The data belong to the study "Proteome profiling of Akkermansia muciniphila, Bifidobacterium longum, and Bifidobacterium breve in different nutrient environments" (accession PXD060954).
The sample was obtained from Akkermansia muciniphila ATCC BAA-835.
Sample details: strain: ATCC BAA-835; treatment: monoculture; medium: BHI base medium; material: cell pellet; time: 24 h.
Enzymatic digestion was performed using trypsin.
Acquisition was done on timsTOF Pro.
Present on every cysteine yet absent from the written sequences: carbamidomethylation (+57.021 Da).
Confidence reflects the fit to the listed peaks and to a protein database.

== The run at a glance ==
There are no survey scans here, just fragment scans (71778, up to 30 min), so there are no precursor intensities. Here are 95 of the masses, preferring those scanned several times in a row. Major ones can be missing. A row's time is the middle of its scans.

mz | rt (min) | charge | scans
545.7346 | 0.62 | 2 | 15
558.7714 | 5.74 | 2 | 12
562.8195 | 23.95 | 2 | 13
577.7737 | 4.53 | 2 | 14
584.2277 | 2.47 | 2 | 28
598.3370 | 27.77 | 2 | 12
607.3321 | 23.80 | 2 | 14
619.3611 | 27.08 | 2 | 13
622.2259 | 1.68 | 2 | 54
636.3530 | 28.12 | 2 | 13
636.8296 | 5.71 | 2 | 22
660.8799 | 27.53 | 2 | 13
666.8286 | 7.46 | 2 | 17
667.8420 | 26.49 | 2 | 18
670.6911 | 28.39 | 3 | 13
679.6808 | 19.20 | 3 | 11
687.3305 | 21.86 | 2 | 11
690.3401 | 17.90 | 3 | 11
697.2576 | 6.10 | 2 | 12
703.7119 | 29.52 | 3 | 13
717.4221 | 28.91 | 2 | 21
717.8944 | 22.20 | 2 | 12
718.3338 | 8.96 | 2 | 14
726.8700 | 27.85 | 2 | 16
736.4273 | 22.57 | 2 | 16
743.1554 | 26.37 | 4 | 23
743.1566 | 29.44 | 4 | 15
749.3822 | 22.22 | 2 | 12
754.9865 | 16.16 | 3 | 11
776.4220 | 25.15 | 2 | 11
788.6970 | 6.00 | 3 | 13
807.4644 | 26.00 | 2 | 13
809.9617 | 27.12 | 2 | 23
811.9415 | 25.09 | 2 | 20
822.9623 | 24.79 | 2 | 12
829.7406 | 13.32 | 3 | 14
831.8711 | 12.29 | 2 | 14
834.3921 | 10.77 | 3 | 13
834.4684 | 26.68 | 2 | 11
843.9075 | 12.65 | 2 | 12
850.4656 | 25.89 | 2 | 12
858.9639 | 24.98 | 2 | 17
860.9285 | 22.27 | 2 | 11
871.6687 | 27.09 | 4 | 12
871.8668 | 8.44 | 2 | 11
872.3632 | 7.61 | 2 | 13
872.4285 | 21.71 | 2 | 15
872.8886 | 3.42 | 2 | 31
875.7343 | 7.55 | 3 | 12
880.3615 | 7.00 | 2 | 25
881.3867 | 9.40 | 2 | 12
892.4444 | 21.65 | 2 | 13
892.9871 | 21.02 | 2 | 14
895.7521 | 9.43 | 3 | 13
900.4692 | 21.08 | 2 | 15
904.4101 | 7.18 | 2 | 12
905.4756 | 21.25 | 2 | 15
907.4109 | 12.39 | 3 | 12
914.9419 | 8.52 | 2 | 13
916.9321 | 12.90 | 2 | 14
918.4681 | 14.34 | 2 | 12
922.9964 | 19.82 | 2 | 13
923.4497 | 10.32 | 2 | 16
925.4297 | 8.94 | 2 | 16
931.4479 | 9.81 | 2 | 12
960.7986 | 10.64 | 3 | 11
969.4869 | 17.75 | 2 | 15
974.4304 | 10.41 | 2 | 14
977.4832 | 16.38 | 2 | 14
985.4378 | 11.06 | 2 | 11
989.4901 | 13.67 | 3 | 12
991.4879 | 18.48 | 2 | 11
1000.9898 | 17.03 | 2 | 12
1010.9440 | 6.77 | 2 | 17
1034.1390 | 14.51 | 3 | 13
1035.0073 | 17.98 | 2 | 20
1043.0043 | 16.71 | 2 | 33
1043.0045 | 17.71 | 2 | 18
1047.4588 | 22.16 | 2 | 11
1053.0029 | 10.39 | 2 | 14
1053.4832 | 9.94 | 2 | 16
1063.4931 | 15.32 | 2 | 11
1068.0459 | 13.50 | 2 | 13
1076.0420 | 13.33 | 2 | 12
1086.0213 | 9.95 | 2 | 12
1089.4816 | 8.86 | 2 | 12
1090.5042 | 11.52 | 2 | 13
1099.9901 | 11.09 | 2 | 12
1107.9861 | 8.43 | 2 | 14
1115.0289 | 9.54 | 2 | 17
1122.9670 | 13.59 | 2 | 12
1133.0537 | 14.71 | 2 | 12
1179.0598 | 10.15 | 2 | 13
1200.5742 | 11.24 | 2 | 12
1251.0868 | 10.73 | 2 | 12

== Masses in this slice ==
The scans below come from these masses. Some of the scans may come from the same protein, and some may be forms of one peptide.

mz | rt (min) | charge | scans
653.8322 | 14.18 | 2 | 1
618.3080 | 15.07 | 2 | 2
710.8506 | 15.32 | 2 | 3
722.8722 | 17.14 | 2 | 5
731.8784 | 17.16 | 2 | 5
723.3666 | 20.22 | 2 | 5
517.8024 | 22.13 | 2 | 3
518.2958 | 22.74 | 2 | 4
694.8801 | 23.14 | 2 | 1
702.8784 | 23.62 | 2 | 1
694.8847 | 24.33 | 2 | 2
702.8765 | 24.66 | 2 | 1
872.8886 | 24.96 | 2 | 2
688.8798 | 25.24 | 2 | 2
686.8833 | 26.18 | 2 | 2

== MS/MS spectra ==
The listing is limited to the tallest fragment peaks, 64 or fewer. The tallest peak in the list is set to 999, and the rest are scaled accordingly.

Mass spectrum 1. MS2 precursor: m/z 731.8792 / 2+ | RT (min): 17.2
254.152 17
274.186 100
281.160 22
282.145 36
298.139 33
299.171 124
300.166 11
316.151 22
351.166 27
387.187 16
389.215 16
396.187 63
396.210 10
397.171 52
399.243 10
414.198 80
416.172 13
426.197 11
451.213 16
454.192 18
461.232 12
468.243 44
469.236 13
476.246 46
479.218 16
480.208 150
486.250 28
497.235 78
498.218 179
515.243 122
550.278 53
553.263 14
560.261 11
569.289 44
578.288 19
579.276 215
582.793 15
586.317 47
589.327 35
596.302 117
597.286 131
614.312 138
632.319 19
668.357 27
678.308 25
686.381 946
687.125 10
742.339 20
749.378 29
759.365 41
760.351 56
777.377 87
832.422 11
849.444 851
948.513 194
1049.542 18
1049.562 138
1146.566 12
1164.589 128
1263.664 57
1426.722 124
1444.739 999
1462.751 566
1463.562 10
Call: QAVDTVYPLSDVR (99%)
Protein: enoyl-[acyl-carrier-protein] reductase (Amuc_1190, B2URD0)
Explained peaks: y6 (686.381) | y7 (849.444) | p (1462.751) | y8 (948.513) | b5-NH3 (498.218) | b6 (614.312) | y9 (1049.562) | b6-NH3 (597.286) | y10 (1164.589) | b3 (299.171) | b5 (515.243) | b6-H2O (596.302) | y2 (274.186) | b7 (777.377) | b4 (414.198) | b5-H2O (497.235) | b4-H2O (396.187) | y11 (1263.664) | b7-NH3 (760.351) | b4-NH3 (397.171) | a6 (586.317) | y4 (476.246) | b7-H2O (759.365) | b3-NH3 (282.145) | y5 (589.327) | internal VDT-H2O (298.139) | a7 (749.378) | internal VDT (316.151) | b3-H2O (281.160) | y3 (389.215) | internal AVDT (387.187) | y10^2 (582.793) | y10-H2O (1146.566) | y7-NH3 (832.422)

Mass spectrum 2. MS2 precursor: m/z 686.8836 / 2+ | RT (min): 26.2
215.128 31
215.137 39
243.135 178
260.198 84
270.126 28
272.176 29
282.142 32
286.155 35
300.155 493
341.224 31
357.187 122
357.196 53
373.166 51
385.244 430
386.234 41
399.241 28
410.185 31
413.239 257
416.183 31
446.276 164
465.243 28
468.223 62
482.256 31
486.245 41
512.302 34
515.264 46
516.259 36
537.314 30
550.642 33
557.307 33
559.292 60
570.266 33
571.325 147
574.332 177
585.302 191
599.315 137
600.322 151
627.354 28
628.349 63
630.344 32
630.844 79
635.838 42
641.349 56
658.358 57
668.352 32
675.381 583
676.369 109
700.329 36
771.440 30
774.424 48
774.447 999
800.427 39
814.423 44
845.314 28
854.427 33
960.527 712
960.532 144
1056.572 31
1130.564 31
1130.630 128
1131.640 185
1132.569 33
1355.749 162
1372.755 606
Call: LEGLWVTQWLK (99%)
Protein: enoyl-[acyl-carrier-protein] reductase (Amuc_1190, B2URD0)
Explained peaks: y6 (774.447) | p (1372.755) | y5 (675.381) | b3 (300.155) | a4 (385.244) | b4 (413.239) | b2 (243.135) | y4 (574.332) | y3 (446.276) | a5 (571.325) | y7 (960.532) | b5 (599.315) | y9 (1130.630) | y2 (260.198) | y5-NH3 (658.358) | internal WVTQ (515.264) | a2 (215.137) | internal WV (286.155) | y4-NH3 (557.307) | y10^2 (630.344) | b3-H2O (282.142) | y8-NH3 (1056.572) | y8^2 (537.314) | internal LWV (399.241)

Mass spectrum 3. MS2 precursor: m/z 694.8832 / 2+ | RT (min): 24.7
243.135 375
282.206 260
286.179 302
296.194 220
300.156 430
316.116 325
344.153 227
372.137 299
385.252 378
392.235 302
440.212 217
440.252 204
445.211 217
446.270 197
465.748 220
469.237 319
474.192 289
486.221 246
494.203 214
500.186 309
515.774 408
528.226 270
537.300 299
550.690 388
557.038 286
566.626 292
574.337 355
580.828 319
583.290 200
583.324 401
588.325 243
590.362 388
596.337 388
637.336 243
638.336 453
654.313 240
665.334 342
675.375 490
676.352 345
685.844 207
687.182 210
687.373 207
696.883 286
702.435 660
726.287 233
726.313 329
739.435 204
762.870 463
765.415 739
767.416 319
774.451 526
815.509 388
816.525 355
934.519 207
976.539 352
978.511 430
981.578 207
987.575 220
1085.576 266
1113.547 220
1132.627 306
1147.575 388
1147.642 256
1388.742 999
Compared with scan 2, this peptide measures about 16.00 Da heavier. Recurring here: scan 2's b2, b3, y3, y4, y5 and y6. Shifted by that mass, divided by the ion's charge: that scan's y7 to 976.539, y10^2 to 638.336.
Call: LEGLW[+15.9949]VTQWLK (90%)
Protein: enoyl-[acyl-carrier-protein] reductase (Amuc_1190, B2URD0)
Explained peaks: y6 (774.451) | y5 (675.375) | y10^2 (638.336) | b3 (300.156) | b2 (243.135) | y4 (574.337) | y7 (976.539) | y3 (446.270)

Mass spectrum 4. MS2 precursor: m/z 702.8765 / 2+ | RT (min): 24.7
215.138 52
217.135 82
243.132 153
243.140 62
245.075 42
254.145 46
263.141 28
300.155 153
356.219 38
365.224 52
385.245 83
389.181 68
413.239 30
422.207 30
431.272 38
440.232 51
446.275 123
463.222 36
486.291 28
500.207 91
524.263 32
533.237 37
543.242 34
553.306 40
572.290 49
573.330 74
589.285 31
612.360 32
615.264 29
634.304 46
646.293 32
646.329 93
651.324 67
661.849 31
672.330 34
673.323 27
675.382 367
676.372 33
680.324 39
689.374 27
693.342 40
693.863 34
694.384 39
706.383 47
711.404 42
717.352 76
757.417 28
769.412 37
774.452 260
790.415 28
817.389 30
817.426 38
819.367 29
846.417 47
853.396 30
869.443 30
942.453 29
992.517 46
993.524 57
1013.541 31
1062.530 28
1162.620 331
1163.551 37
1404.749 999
Compared with scan 2, the neutral mass is about 31.99 Da heavier. The peaks in common include that scan's b2, b3, b4, y3, y5 and y6. Moved by the same mass, divided by the ion's charge: that scan's y7 to 992.517, y8^2 to 553.306, y9 to 1162.620, y10^2 to 646.329.
Call: LEGLW[+31.9898]VTQWLK (90%)
Protein: enoyl-[acyl-carrier-protein] reductase (Amuc_1190, B2URD0)
Explained peaks: p (1404.749) | y5 (675.382) | y9 (1162.620) | y6 (774.452) | b2 (243.132) | b3 (300.155) | y3 (446.275) | y10^2 (646.329) | a4 (385.245) | internal GLW[+31.9898] (389.181) | y7 isotope (993.524) | a2 (215.138) | y7 (992.517) | y8^2 (553.306) | p-H2O^2 (693.863) | b4 (413.239) | b8-NH3 (942.453) | y6-NH3 (757.417)

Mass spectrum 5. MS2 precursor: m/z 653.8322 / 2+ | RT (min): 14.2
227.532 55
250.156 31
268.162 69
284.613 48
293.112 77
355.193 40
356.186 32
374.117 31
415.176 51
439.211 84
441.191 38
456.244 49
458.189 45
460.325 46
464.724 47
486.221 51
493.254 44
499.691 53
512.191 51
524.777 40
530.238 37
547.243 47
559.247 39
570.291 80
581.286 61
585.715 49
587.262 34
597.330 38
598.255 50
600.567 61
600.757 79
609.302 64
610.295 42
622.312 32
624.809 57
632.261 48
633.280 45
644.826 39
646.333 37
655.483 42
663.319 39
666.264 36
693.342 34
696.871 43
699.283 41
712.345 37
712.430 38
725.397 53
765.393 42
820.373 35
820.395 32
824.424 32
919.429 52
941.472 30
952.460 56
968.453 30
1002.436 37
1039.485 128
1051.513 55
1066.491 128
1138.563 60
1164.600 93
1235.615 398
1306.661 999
Call: APVSEIEAAYEK (90%)
Protein: enoyl-[acyl-carrier-protein] reductase (Amuc_1190, B2URD0)
Explained peaks: y11 (1235.615) | y9 (1039.485) | y3 (439.211) | b3 (268.162) | y11-H2O^2 (609.302) | y5 (581.286) | y10 (1138.563) | y8 (952.460) | b4 (355.193) | p-H2O^2 (644.826) | b6 (597.330) | b3-H2O (250.156)

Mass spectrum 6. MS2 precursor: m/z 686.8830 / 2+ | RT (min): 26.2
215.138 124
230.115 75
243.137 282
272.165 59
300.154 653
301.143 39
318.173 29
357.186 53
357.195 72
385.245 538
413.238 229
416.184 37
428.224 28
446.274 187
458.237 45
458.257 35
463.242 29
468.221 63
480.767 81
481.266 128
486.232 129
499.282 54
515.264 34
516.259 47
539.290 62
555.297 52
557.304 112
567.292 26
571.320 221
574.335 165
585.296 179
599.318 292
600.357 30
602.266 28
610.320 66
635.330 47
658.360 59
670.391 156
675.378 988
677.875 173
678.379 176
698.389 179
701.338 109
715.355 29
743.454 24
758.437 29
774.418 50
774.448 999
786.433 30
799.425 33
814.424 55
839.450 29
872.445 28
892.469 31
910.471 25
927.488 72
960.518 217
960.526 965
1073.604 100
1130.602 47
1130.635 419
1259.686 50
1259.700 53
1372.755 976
The same precursor as scan 2 and at about the same time. The peaks in common include scan 2's b4, b5, y3, y4, y5, y6, y7 and y9.
Call: LEGLWVTQWLK (99%)
Protein: enoyl-[acyl-carrier-protein] reductase (Amuc_1190, B2URD0)
Explained peaks: y6 (774.448) | y5 (675.378) | p (1372.755) | y7 (960.526) | b3 (300.154) | a4 (385.245) | y9 (1130.635) | b5 (599.318) | b2 (243.137) | b4 (413.238) | a5 (571.320) | y3 (446.274) | b6 (698.389) | p-NH3^2 (678.379) | p-H2O^2 (677.875) | y4 (574.335) | a6 (670.391) | internal EGLW (486.232) | a2 (215.138) | y4-NH3 (557.304) | y8 (1073.604) | y7^2 (480.767) | b8 (927.488) | a3 (272.165) | y5-NH3 (658.360) | y10 (1259.686) | b7 (799.425) | internal QWL (428.224) | b8-NH3 (910.471)

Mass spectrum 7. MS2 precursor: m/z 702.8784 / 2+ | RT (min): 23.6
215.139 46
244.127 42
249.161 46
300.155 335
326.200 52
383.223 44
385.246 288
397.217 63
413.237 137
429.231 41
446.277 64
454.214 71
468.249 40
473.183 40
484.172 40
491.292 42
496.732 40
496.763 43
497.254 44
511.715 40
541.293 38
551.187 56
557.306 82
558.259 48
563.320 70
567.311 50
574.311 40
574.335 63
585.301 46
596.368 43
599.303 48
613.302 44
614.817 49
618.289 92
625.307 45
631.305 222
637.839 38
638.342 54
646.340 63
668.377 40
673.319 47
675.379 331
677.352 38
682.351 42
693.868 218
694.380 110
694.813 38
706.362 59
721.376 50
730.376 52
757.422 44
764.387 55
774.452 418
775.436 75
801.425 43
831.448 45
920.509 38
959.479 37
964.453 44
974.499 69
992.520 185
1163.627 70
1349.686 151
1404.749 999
The same precursor as scan 4. Shared peaks include scan 4's b3, b4, y3, y5, y6, y7 and y10^2.
Call: LEGLW[+31.9898]VTQWLK (90%)
Protein: enoyl-[acyl-carrier-protein] reductase (Amuc_1190, B2URD0)
Explained peaks: p (1404.749) | y6 (774.452) | b3 (300.155) | y5 (675.379) | a4 (385.246) | b5 (631.305) | p-H2O^2 (693.868) | y7 (992.520) | b4 (413.237) | y4-NH3 (557.306) | y7-H2O (974.499) | y3 (446.277) | y4 (574.335) | y10^2 (646.340) | b6 (730.376) | a2 (215.139) | y6-NH3 (757.422) | b5-H2O (613.302) | y7^2 (496.763) | b8 (959.479)

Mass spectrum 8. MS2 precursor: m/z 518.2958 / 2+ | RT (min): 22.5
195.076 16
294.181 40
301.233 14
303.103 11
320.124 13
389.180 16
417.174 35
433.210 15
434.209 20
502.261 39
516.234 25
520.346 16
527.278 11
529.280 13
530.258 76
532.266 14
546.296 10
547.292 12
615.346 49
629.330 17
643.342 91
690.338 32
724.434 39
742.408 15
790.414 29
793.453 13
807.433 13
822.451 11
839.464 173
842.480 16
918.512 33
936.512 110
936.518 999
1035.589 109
Call: VPN[+0.9840]GFLIFK (99%)
Protein: enoyl-[acyl-carrier-protein] reductase (Amuc_1190, B2URD0)
Explained peaks: y8 (936.518) | y7 (839.464) | p (1035.589) | internal PN[+0.9840]GFLI (643.342) | internal PN[+0.9840]GFL (530.258) | y2 (294.181) | y6 (724.434) | internal PN[+0.9840]GF (417.174) | b6 (629.330) | y4 (520.346) | b7 (742.408) | internal N[+0.9840]GFL (433.210) | internal N[+0.9840]GF (320.124) | y7-NH3 (822.451)

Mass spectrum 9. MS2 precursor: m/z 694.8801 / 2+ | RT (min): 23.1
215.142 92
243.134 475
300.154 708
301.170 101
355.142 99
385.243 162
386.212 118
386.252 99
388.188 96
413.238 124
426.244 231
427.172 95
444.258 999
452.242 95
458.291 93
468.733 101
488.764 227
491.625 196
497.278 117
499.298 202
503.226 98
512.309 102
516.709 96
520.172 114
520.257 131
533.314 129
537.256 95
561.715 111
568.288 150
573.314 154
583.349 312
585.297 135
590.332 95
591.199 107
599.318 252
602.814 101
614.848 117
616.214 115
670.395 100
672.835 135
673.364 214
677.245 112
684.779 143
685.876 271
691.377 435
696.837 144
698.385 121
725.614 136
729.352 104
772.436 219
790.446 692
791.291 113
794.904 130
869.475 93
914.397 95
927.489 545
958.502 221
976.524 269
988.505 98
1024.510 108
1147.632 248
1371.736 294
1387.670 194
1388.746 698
Call: LEGLWVTQW[+15.9949]LK (45%)
Protein: enoyl-[acyl-carrier-protein] reductase (Amuc_1190, B2URD0), if the peptide is right
Explained peaks: y3-H2O (444.258) | b3 (300.154) | p (1388.746) | y6 (790.446) | b8 (927.489) | b2 (243.134) | y5 (691.377) | p-H2O^2 (685.876) | y7 (976.524) | b5 (599.318) | y7^2 (488.764) | y6-H2O (772.436) | y5-H2O (673.364) | a4 (385.243) | b4 (413.238) | b6 (698.385) | a6 (670.395) | y4 (590.332) | a2 (215.142)

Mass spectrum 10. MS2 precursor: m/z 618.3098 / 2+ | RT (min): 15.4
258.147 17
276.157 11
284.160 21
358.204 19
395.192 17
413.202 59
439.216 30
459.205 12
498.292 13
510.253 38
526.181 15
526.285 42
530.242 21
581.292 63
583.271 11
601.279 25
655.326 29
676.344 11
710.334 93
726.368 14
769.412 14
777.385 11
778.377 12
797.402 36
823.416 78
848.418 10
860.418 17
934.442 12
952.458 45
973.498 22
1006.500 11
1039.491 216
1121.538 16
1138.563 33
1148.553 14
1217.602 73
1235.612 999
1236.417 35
Against scan 5, this peptide measures about 71.04 Da lighter. Recurring here: scan 5's y3, y5, y8, y9 and y10. Shifted by that mass: scan 5's b6 to 526.285 (b5 here).
Call: PVSEIEAAYEK (99%)
Protein: enoyl-[acyl-carrier-protein] reductase (Amuc_1190, B2URD0)
Explained peaks: p (1235.612) | y9 (1039.491) | y6 (710.334) | y7 (823.416) | y5 (581.292) | b4 (413.202) | y8 (952.458) | b5 (526.285) | y4 (510.253) | b8 (797.402) | y10 (1138.563) | y3 (439.216) | b6 (655.326) | b3 (284.160) | b4-H2O (395.192) | y2-H2O (258.147) | y10-NH3 (1121.538) | b7 (726.368) | a5 (498.292) | y8-H2O (934.442) | internal SEIE (459.205) | y2 (276.157)

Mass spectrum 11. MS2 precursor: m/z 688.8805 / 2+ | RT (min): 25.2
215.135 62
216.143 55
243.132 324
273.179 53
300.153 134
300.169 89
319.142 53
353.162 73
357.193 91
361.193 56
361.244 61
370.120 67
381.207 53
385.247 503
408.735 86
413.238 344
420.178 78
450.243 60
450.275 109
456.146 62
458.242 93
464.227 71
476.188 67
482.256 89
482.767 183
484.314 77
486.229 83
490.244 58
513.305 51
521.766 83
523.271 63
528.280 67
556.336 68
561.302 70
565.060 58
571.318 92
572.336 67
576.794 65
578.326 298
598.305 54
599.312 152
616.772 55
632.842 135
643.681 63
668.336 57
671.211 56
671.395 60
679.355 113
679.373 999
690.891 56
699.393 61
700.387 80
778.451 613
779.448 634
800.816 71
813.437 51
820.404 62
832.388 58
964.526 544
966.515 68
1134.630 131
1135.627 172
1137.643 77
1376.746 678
Compared with scan 2, this peptide measures about 3.99 Da heavier. The peaks in common include scan 2's b2, b3, b4 and b5. Shifted by that mass: scan 2's y3 to 450.275, y4 to 578.326, y5 to 679.373, y6 to 778.451, y7 to 964.526.
Call: LEGLWVTQW[+3.9949]LK (85%)
Protein: enoyl-[acyl-carrier-protein] reductase (Amuc_1190, B2URD0)
Explained peaks: y5 (679.373) | p (1376.746) | y6 (778.451) | y7 (964.526) | a4 (385.247) | b4 (413.238) | b2 (243.132) | y4 (578.326) | y7^2 (482.767) | y9 isotope (1135.627) | b5 (599.312) | b3 (300.153) | y9 (1134.630) | y3 (450.275) | internal GLW (357.193) | internal LW (300.169) | y4-NH3 (561.302) | a2 (215.135) | internal QW[+3.9949] (319.142) | y6-NH3^2 (381.207)

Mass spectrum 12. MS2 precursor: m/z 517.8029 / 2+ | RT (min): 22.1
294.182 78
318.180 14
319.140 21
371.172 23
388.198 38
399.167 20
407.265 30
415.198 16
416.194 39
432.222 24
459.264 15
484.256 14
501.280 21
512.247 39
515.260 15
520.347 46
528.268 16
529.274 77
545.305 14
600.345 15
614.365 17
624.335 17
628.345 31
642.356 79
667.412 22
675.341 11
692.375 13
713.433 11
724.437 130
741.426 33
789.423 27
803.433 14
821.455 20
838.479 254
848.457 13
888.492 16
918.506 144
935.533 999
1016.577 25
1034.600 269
Relative to scan 8, this peptide measures about 0.99 Da lighter. The peaks in common include scan 8's y2, y4 and y6. Moved by the same mass: scan 8's b6 to 628.345, b7 to 741.426, y7 to 838.479, y8 to 935.533.
Call: VPNGFLIFK (99%)
Protein: enoyl-[acyl-carrier-protein] reductase (Amuc_1190, B2URD0)
Explained peaks: y8 (935.533) | p (1034.600) | y7 (838.479) | y8-NH3 (918.506) | y6 (724.437) | internal PNGFLI (642.356) | y2 (294.182) | internal PNGFL (529.274) | y4 (520.347) | internal PNGF (416.194) | b7 (741.426) | b6 (628.345) | y3 (407.265) | internal NGFL (432.222) | y5 (667.412) | internal NGF (319.140) | y7-NH3 (821.455) | b8 (888.492) | b5 (515.260) | a6 (600.345) | internal GFL (318.180) | a7 (713.433)

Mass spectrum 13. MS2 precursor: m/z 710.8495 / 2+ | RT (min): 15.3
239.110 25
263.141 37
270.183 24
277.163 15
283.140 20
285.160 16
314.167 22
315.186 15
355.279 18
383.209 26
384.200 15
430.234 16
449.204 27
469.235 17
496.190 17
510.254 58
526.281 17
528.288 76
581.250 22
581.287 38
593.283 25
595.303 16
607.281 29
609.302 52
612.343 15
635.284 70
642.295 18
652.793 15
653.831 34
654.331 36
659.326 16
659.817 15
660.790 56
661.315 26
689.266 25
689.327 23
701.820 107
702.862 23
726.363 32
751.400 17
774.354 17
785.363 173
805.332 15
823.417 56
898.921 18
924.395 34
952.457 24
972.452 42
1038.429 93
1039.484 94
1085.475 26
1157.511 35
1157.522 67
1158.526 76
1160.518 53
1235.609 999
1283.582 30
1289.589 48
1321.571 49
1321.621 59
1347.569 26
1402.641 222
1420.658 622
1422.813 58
Relative to scan 5, the neutral mass is about 114.03 Da heavier. Shared peaks include that scan's y5, y8, y9 and y11. Shifted by that mass: scan 5's b4 to 469.235 (b5 here).
Call: NAPVSEIEAAYEK (99%)
Protein: enoyl-[acyl-carrier-protein] reductase (Amuc_1190, B2URD0)
Explained peaks: y11 (1235.609) | y9 (1039.484) | y4 (510.254) | y7 (823.417) | y11-H2O^2 (609.302) | y5 (581.287) | y12^2 isotope (654.331) | y12^2 (653.831) | y8 (952.457) | b6-NH3 (581.250) | internal IEA (314.167) | b3 (283.140) | internal PVSEI (526.281) | b5 (469.235)

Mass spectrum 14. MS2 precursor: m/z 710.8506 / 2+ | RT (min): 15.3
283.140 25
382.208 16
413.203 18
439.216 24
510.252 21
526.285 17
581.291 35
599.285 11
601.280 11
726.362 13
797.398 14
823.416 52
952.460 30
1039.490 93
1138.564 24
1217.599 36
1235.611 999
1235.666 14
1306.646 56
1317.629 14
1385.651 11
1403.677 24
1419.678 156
Same precursor as scan 13 and at about the same time. Shared peaks include that scan's b3, y4, y5, y7, y8, y9 and y11.
Call: NAPVSEIEAAYEK (99%)
Protein: enoyl-[acyl-carrier-protein] reductase (Amuc_1190, B2URD0)
Explained peaks: y11 (1235.611) | y9 (1039.490) | y12 (1306.646) | y7 (823.416) | y11-H2O (1217.599) | y5 (581.291) | y8 (952.460) | b3 (283.140) | y10 (1138.564) | y3 (439.216) | y4 (510.252) | internal PVSE (413.203) | internal PVSEI (526.285) | b4 (382.208)

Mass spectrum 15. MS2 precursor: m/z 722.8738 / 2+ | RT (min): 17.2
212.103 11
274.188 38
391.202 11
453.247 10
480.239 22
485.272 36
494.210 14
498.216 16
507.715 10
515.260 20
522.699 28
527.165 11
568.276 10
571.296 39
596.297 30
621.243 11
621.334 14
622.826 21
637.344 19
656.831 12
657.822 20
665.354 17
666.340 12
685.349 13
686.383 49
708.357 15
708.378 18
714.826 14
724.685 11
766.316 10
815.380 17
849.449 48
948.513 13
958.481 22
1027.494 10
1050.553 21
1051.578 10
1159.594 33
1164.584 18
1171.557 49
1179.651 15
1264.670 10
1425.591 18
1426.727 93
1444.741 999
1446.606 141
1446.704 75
Call: QAVDT[-18.0106]VYPLSDVR (20%); alternatively QAVD[-18.0106]TVYPLSDVR (10%)
Too few site-determining ions to place the modification firmly.
Protein: enoyl-[acyl-carrier-protein] reductase (Amuc_1190, B2URD0), if the peptide is right
Explained peaks, taking the likeliest candidate: p (1444.741) | y6 (686.383) | b11 (1171.557) | y7 (849.449) | y2 (274.188) | b6 (596.297) | y8 (948.513)

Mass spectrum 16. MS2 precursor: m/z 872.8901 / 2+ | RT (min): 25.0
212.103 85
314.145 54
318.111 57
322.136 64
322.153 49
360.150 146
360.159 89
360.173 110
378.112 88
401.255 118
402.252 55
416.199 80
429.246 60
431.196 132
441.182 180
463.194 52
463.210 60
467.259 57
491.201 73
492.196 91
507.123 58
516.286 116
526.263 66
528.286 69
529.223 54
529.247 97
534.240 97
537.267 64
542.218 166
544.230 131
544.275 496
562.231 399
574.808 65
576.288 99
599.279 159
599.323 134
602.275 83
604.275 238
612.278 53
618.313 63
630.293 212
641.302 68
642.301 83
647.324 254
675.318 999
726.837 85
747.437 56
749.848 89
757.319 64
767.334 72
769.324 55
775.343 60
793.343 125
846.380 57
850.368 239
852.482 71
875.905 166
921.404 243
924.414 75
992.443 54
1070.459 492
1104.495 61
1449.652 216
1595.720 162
Call: LMDMLAPGGSMVTYGAM (99%)
Protein: enoyl-[acyl-carrier-protein] reductase (Amuc_1190, B2URD0)
Explained peaks: b6 (675.318) | y11 (1070.459) | a6 (647.324) | b5 (604.275) | b14-H2O (1449.652) | y4 (441.182) | y5 (542.218) | b16 (1595.720) | internal DMLA (431.196) | a5 (576.288) | internal PGGSMV (529.247) | b3 (360.159) | internal MDM (378.112) | internal PGG (212.103) | b4 (491.201) | y6 (641.302) | b11 (1104.495)

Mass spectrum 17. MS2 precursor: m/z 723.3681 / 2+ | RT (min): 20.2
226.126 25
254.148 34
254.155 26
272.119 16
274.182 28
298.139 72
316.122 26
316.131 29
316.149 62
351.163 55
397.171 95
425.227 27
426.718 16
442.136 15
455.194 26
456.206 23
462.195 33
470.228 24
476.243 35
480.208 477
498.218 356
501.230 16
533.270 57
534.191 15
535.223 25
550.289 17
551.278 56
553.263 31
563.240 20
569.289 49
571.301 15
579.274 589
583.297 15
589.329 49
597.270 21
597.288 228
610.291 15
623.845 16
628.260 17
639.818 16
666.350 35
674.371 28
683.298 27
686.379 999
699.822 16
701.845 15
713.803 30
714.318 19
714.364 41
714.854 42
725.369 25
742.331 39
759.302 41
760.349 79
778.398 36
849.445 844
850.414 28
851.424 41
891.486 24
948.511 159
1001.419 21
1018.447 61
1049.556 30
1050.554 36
Against scan 1, this peptide measures about 17.02 Da lighter. Recurring here: scan 1's y2, y4, y5, y6, y7, y8 and y9. Shifted by that mass: that scan's b4 to 397.171, b5 to 498.218, b6 to 597.288, b7 to 760.349.
Call: [-17.0265]-QAVDTVYPLSDVR (99%)
Protein: enoyl-[acyl-carrier-protein] reductase (Amuc_1190, B2URD0)
Explained peaks: y6 (686.379) | y7 (849.445) | b6-H2O (579.274) | b5-H2O (480.208) | b5 (498.218) | b6 (597.288) | y8 (948.511) | b4 (397.171) | b7 (760.349) | internal VDT-H2O (298.139) | internal VDT (316.149) | y5 (589.329) | a6 (569.289) | p-NH3^2 (714.854) | p-H2O^2 (714.364) | b7-H2O (742.331) | y9 isotope (1050.554) | y4 (476.243) | a3 (254.148) | y9 (1049.556) | y2 (274.182) | y7^2 (425.227)

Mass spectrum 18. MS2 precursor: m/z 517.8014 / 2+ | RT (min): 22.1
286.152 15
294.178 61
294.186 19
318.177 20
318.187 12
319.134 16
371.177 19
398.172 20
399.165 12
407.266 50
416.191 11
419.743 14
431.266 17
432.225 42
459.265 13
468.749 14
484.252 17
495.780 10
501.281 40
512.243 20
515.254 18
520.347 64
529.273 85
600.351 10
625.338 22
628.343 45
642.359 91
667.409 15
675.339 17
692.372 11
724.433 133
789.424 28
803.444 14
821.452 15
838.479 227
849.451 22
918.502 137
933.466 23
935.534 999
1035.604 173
Same precursor as scan 12 and at about the same time. The peaks in common include scan 12's b6, y2, y3, y4, y5, y6, y7 and y8.
Call: VPNGFLIFK (99%)
Protein: enoyl-[acyl-carrier-protein] reductase (Amuc_1190, B2URD0)
Explained peaks: y8 (935.534) | y7 (838.479) | y8-NH3 (918.502) | y6 (724.433) | internal PNGFLI (642.359) | internal PNGFL (529.273) | y4 (520.347) | y2 (294.178) | y3 (407.266) | b6 (628.343) | internal NGFL (432.225) | internal GFL (318.177) | b5 (515.254) | internal GFLI (431.266) | y7-NH3 (821.452) | y5 (667.409) | y7^2 (419.743) | internal PNGF (416.191) | a6 (600.351)

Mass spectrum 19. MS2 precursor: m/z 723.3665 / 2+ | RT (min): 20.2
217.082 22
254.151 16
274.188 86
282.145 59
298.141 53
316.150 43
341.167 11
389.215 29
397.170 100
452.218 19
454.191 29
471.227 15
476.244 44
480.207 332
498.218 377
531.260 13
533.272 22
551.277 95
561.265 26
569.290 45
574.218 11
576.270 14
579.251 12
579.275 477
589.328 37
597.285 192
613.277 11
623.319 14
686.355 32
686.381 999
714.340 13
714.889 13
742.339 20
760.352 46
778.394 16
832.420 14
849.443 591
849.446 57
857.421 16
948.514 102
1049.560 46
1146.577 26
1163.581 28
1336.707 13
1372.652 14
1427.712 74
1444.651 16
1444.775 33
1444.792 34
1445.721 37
The same precursor as scan 17 and at about the same time. Recurring here: scan 17's b7, y2, y4, y5, y6, y7, y8 and y9.
Call: [-17.0265]-QAVDTVYPLSDVR (99%)
Protein: enoyl-[acyl-carrier-protein] reductase (Amuc_1190, B2URD0)
Explained peaks: y6 (686.381) | b6-H2O (579.275) | b5 (498.218) | b5-H2O (480.207) | b6 (597.285) | y8 (948.514) | b4 (397.170) | y2 (274.188) | b3 (282.145) | y7 (849.446) | internal VDT-H2O (298.141) | y9 (1049.560) | b7 (760.352) | a6 (569.290) | y4 (476.244) | internal VDT (316.150) | p (1445.721) | y5 (589.328) | y3 (389.215) | y10-H2O (1146.577) | internal DT (217.082) | b7-H2O (742.339) | a3 (254.151) | y7-NH3 (832.420) | y11-H2O^2 (623.319)

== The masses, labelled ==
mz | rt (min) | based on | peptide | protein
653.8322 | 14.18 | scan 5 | APVSEIEAAYEK | enoyl-[acyl-carrier-protein] reductase (B2URD0)
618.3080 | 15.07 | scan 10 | PVSEIEAAYEK | enoyl-[acyl-carrier-protein] reductase (B2URD0)
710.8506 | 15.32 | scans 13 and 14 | NAPVSEIEAAYEK | enoyl-[acyl-carrier-protein] reductase (B2URD0)
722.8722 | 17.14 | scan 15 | QAVDT[-18.0106]VYPLSDVR (only a guess) | enoyl-[acyl-carrier-protein] reductase (B2URD0), if the peptide is right
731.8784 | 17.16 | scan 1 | QAVDTVYPLSDVR | enoyl-[acyl-carrier-protein] reductase (B2URD0)
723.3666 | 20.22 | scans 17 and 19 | [-17.0265]-QAVDTVYPLSDVR | enoyl-[acyl-carrier-protein] reductase (B2URD0)
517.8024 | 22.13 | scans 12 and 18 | VPNGFLIFK | enoyl-[acyl-carrier-protein] reductase (B2URD0)
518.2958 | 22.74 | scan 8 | VPN[+0.9840]GFLIFK | enoyl-[acyl-carrier-protein] reductase (B2URD0)
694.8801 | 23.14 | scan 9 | LEGLWVTQW[+15.9949]LK (only a guess) | enoyl-[acyl-carrier-protein] reductase (B2URD0), if the peptide is right
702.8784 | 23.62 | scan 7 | LEGLW[+31.9898]VTQWLK | enoyl-[acyl-carrier-protein] reductase (B2URD0)
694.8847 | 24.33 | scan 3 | LEGLW[+15.9949]VTQWLK | enoyl-[acyl-carrier-protein] reductase (B2URD0)
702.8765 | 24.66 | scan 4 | LEGLW[+31.9898]VTQWLK | enoyl-[acyl-carrier-protein] reductase (B2URD0)
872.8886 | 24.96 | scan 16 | LMDMLAPGGSMVTYGAM | enoyl-[acyl-carrier-protein] reductase (B2URD0)
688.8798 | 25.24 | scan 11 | LEGLWVTQW[+3.9949]LK | enoyl-[acyl-carrier-protein] reductase (B2URD0)
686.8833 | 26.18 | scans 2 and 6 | LEGLWVTQWLK | enoyl-[acyl-carrier-protein] reductase (B2URD0)

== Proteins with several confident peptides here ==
- Scans 1, 2, 3, 4, 5, 6, 7, 8, 10, 11, 12, 13, 14, 16, 17, 18 and 19: 7 peptides of enoyl-[acyl-carrier-protein] reductase (Amuc_1190, B2URD0). These scans cover residues 229-245, 252-260, 264-287 and 299-311 of its 333 residues. Scans 9 and 15 may belong here too.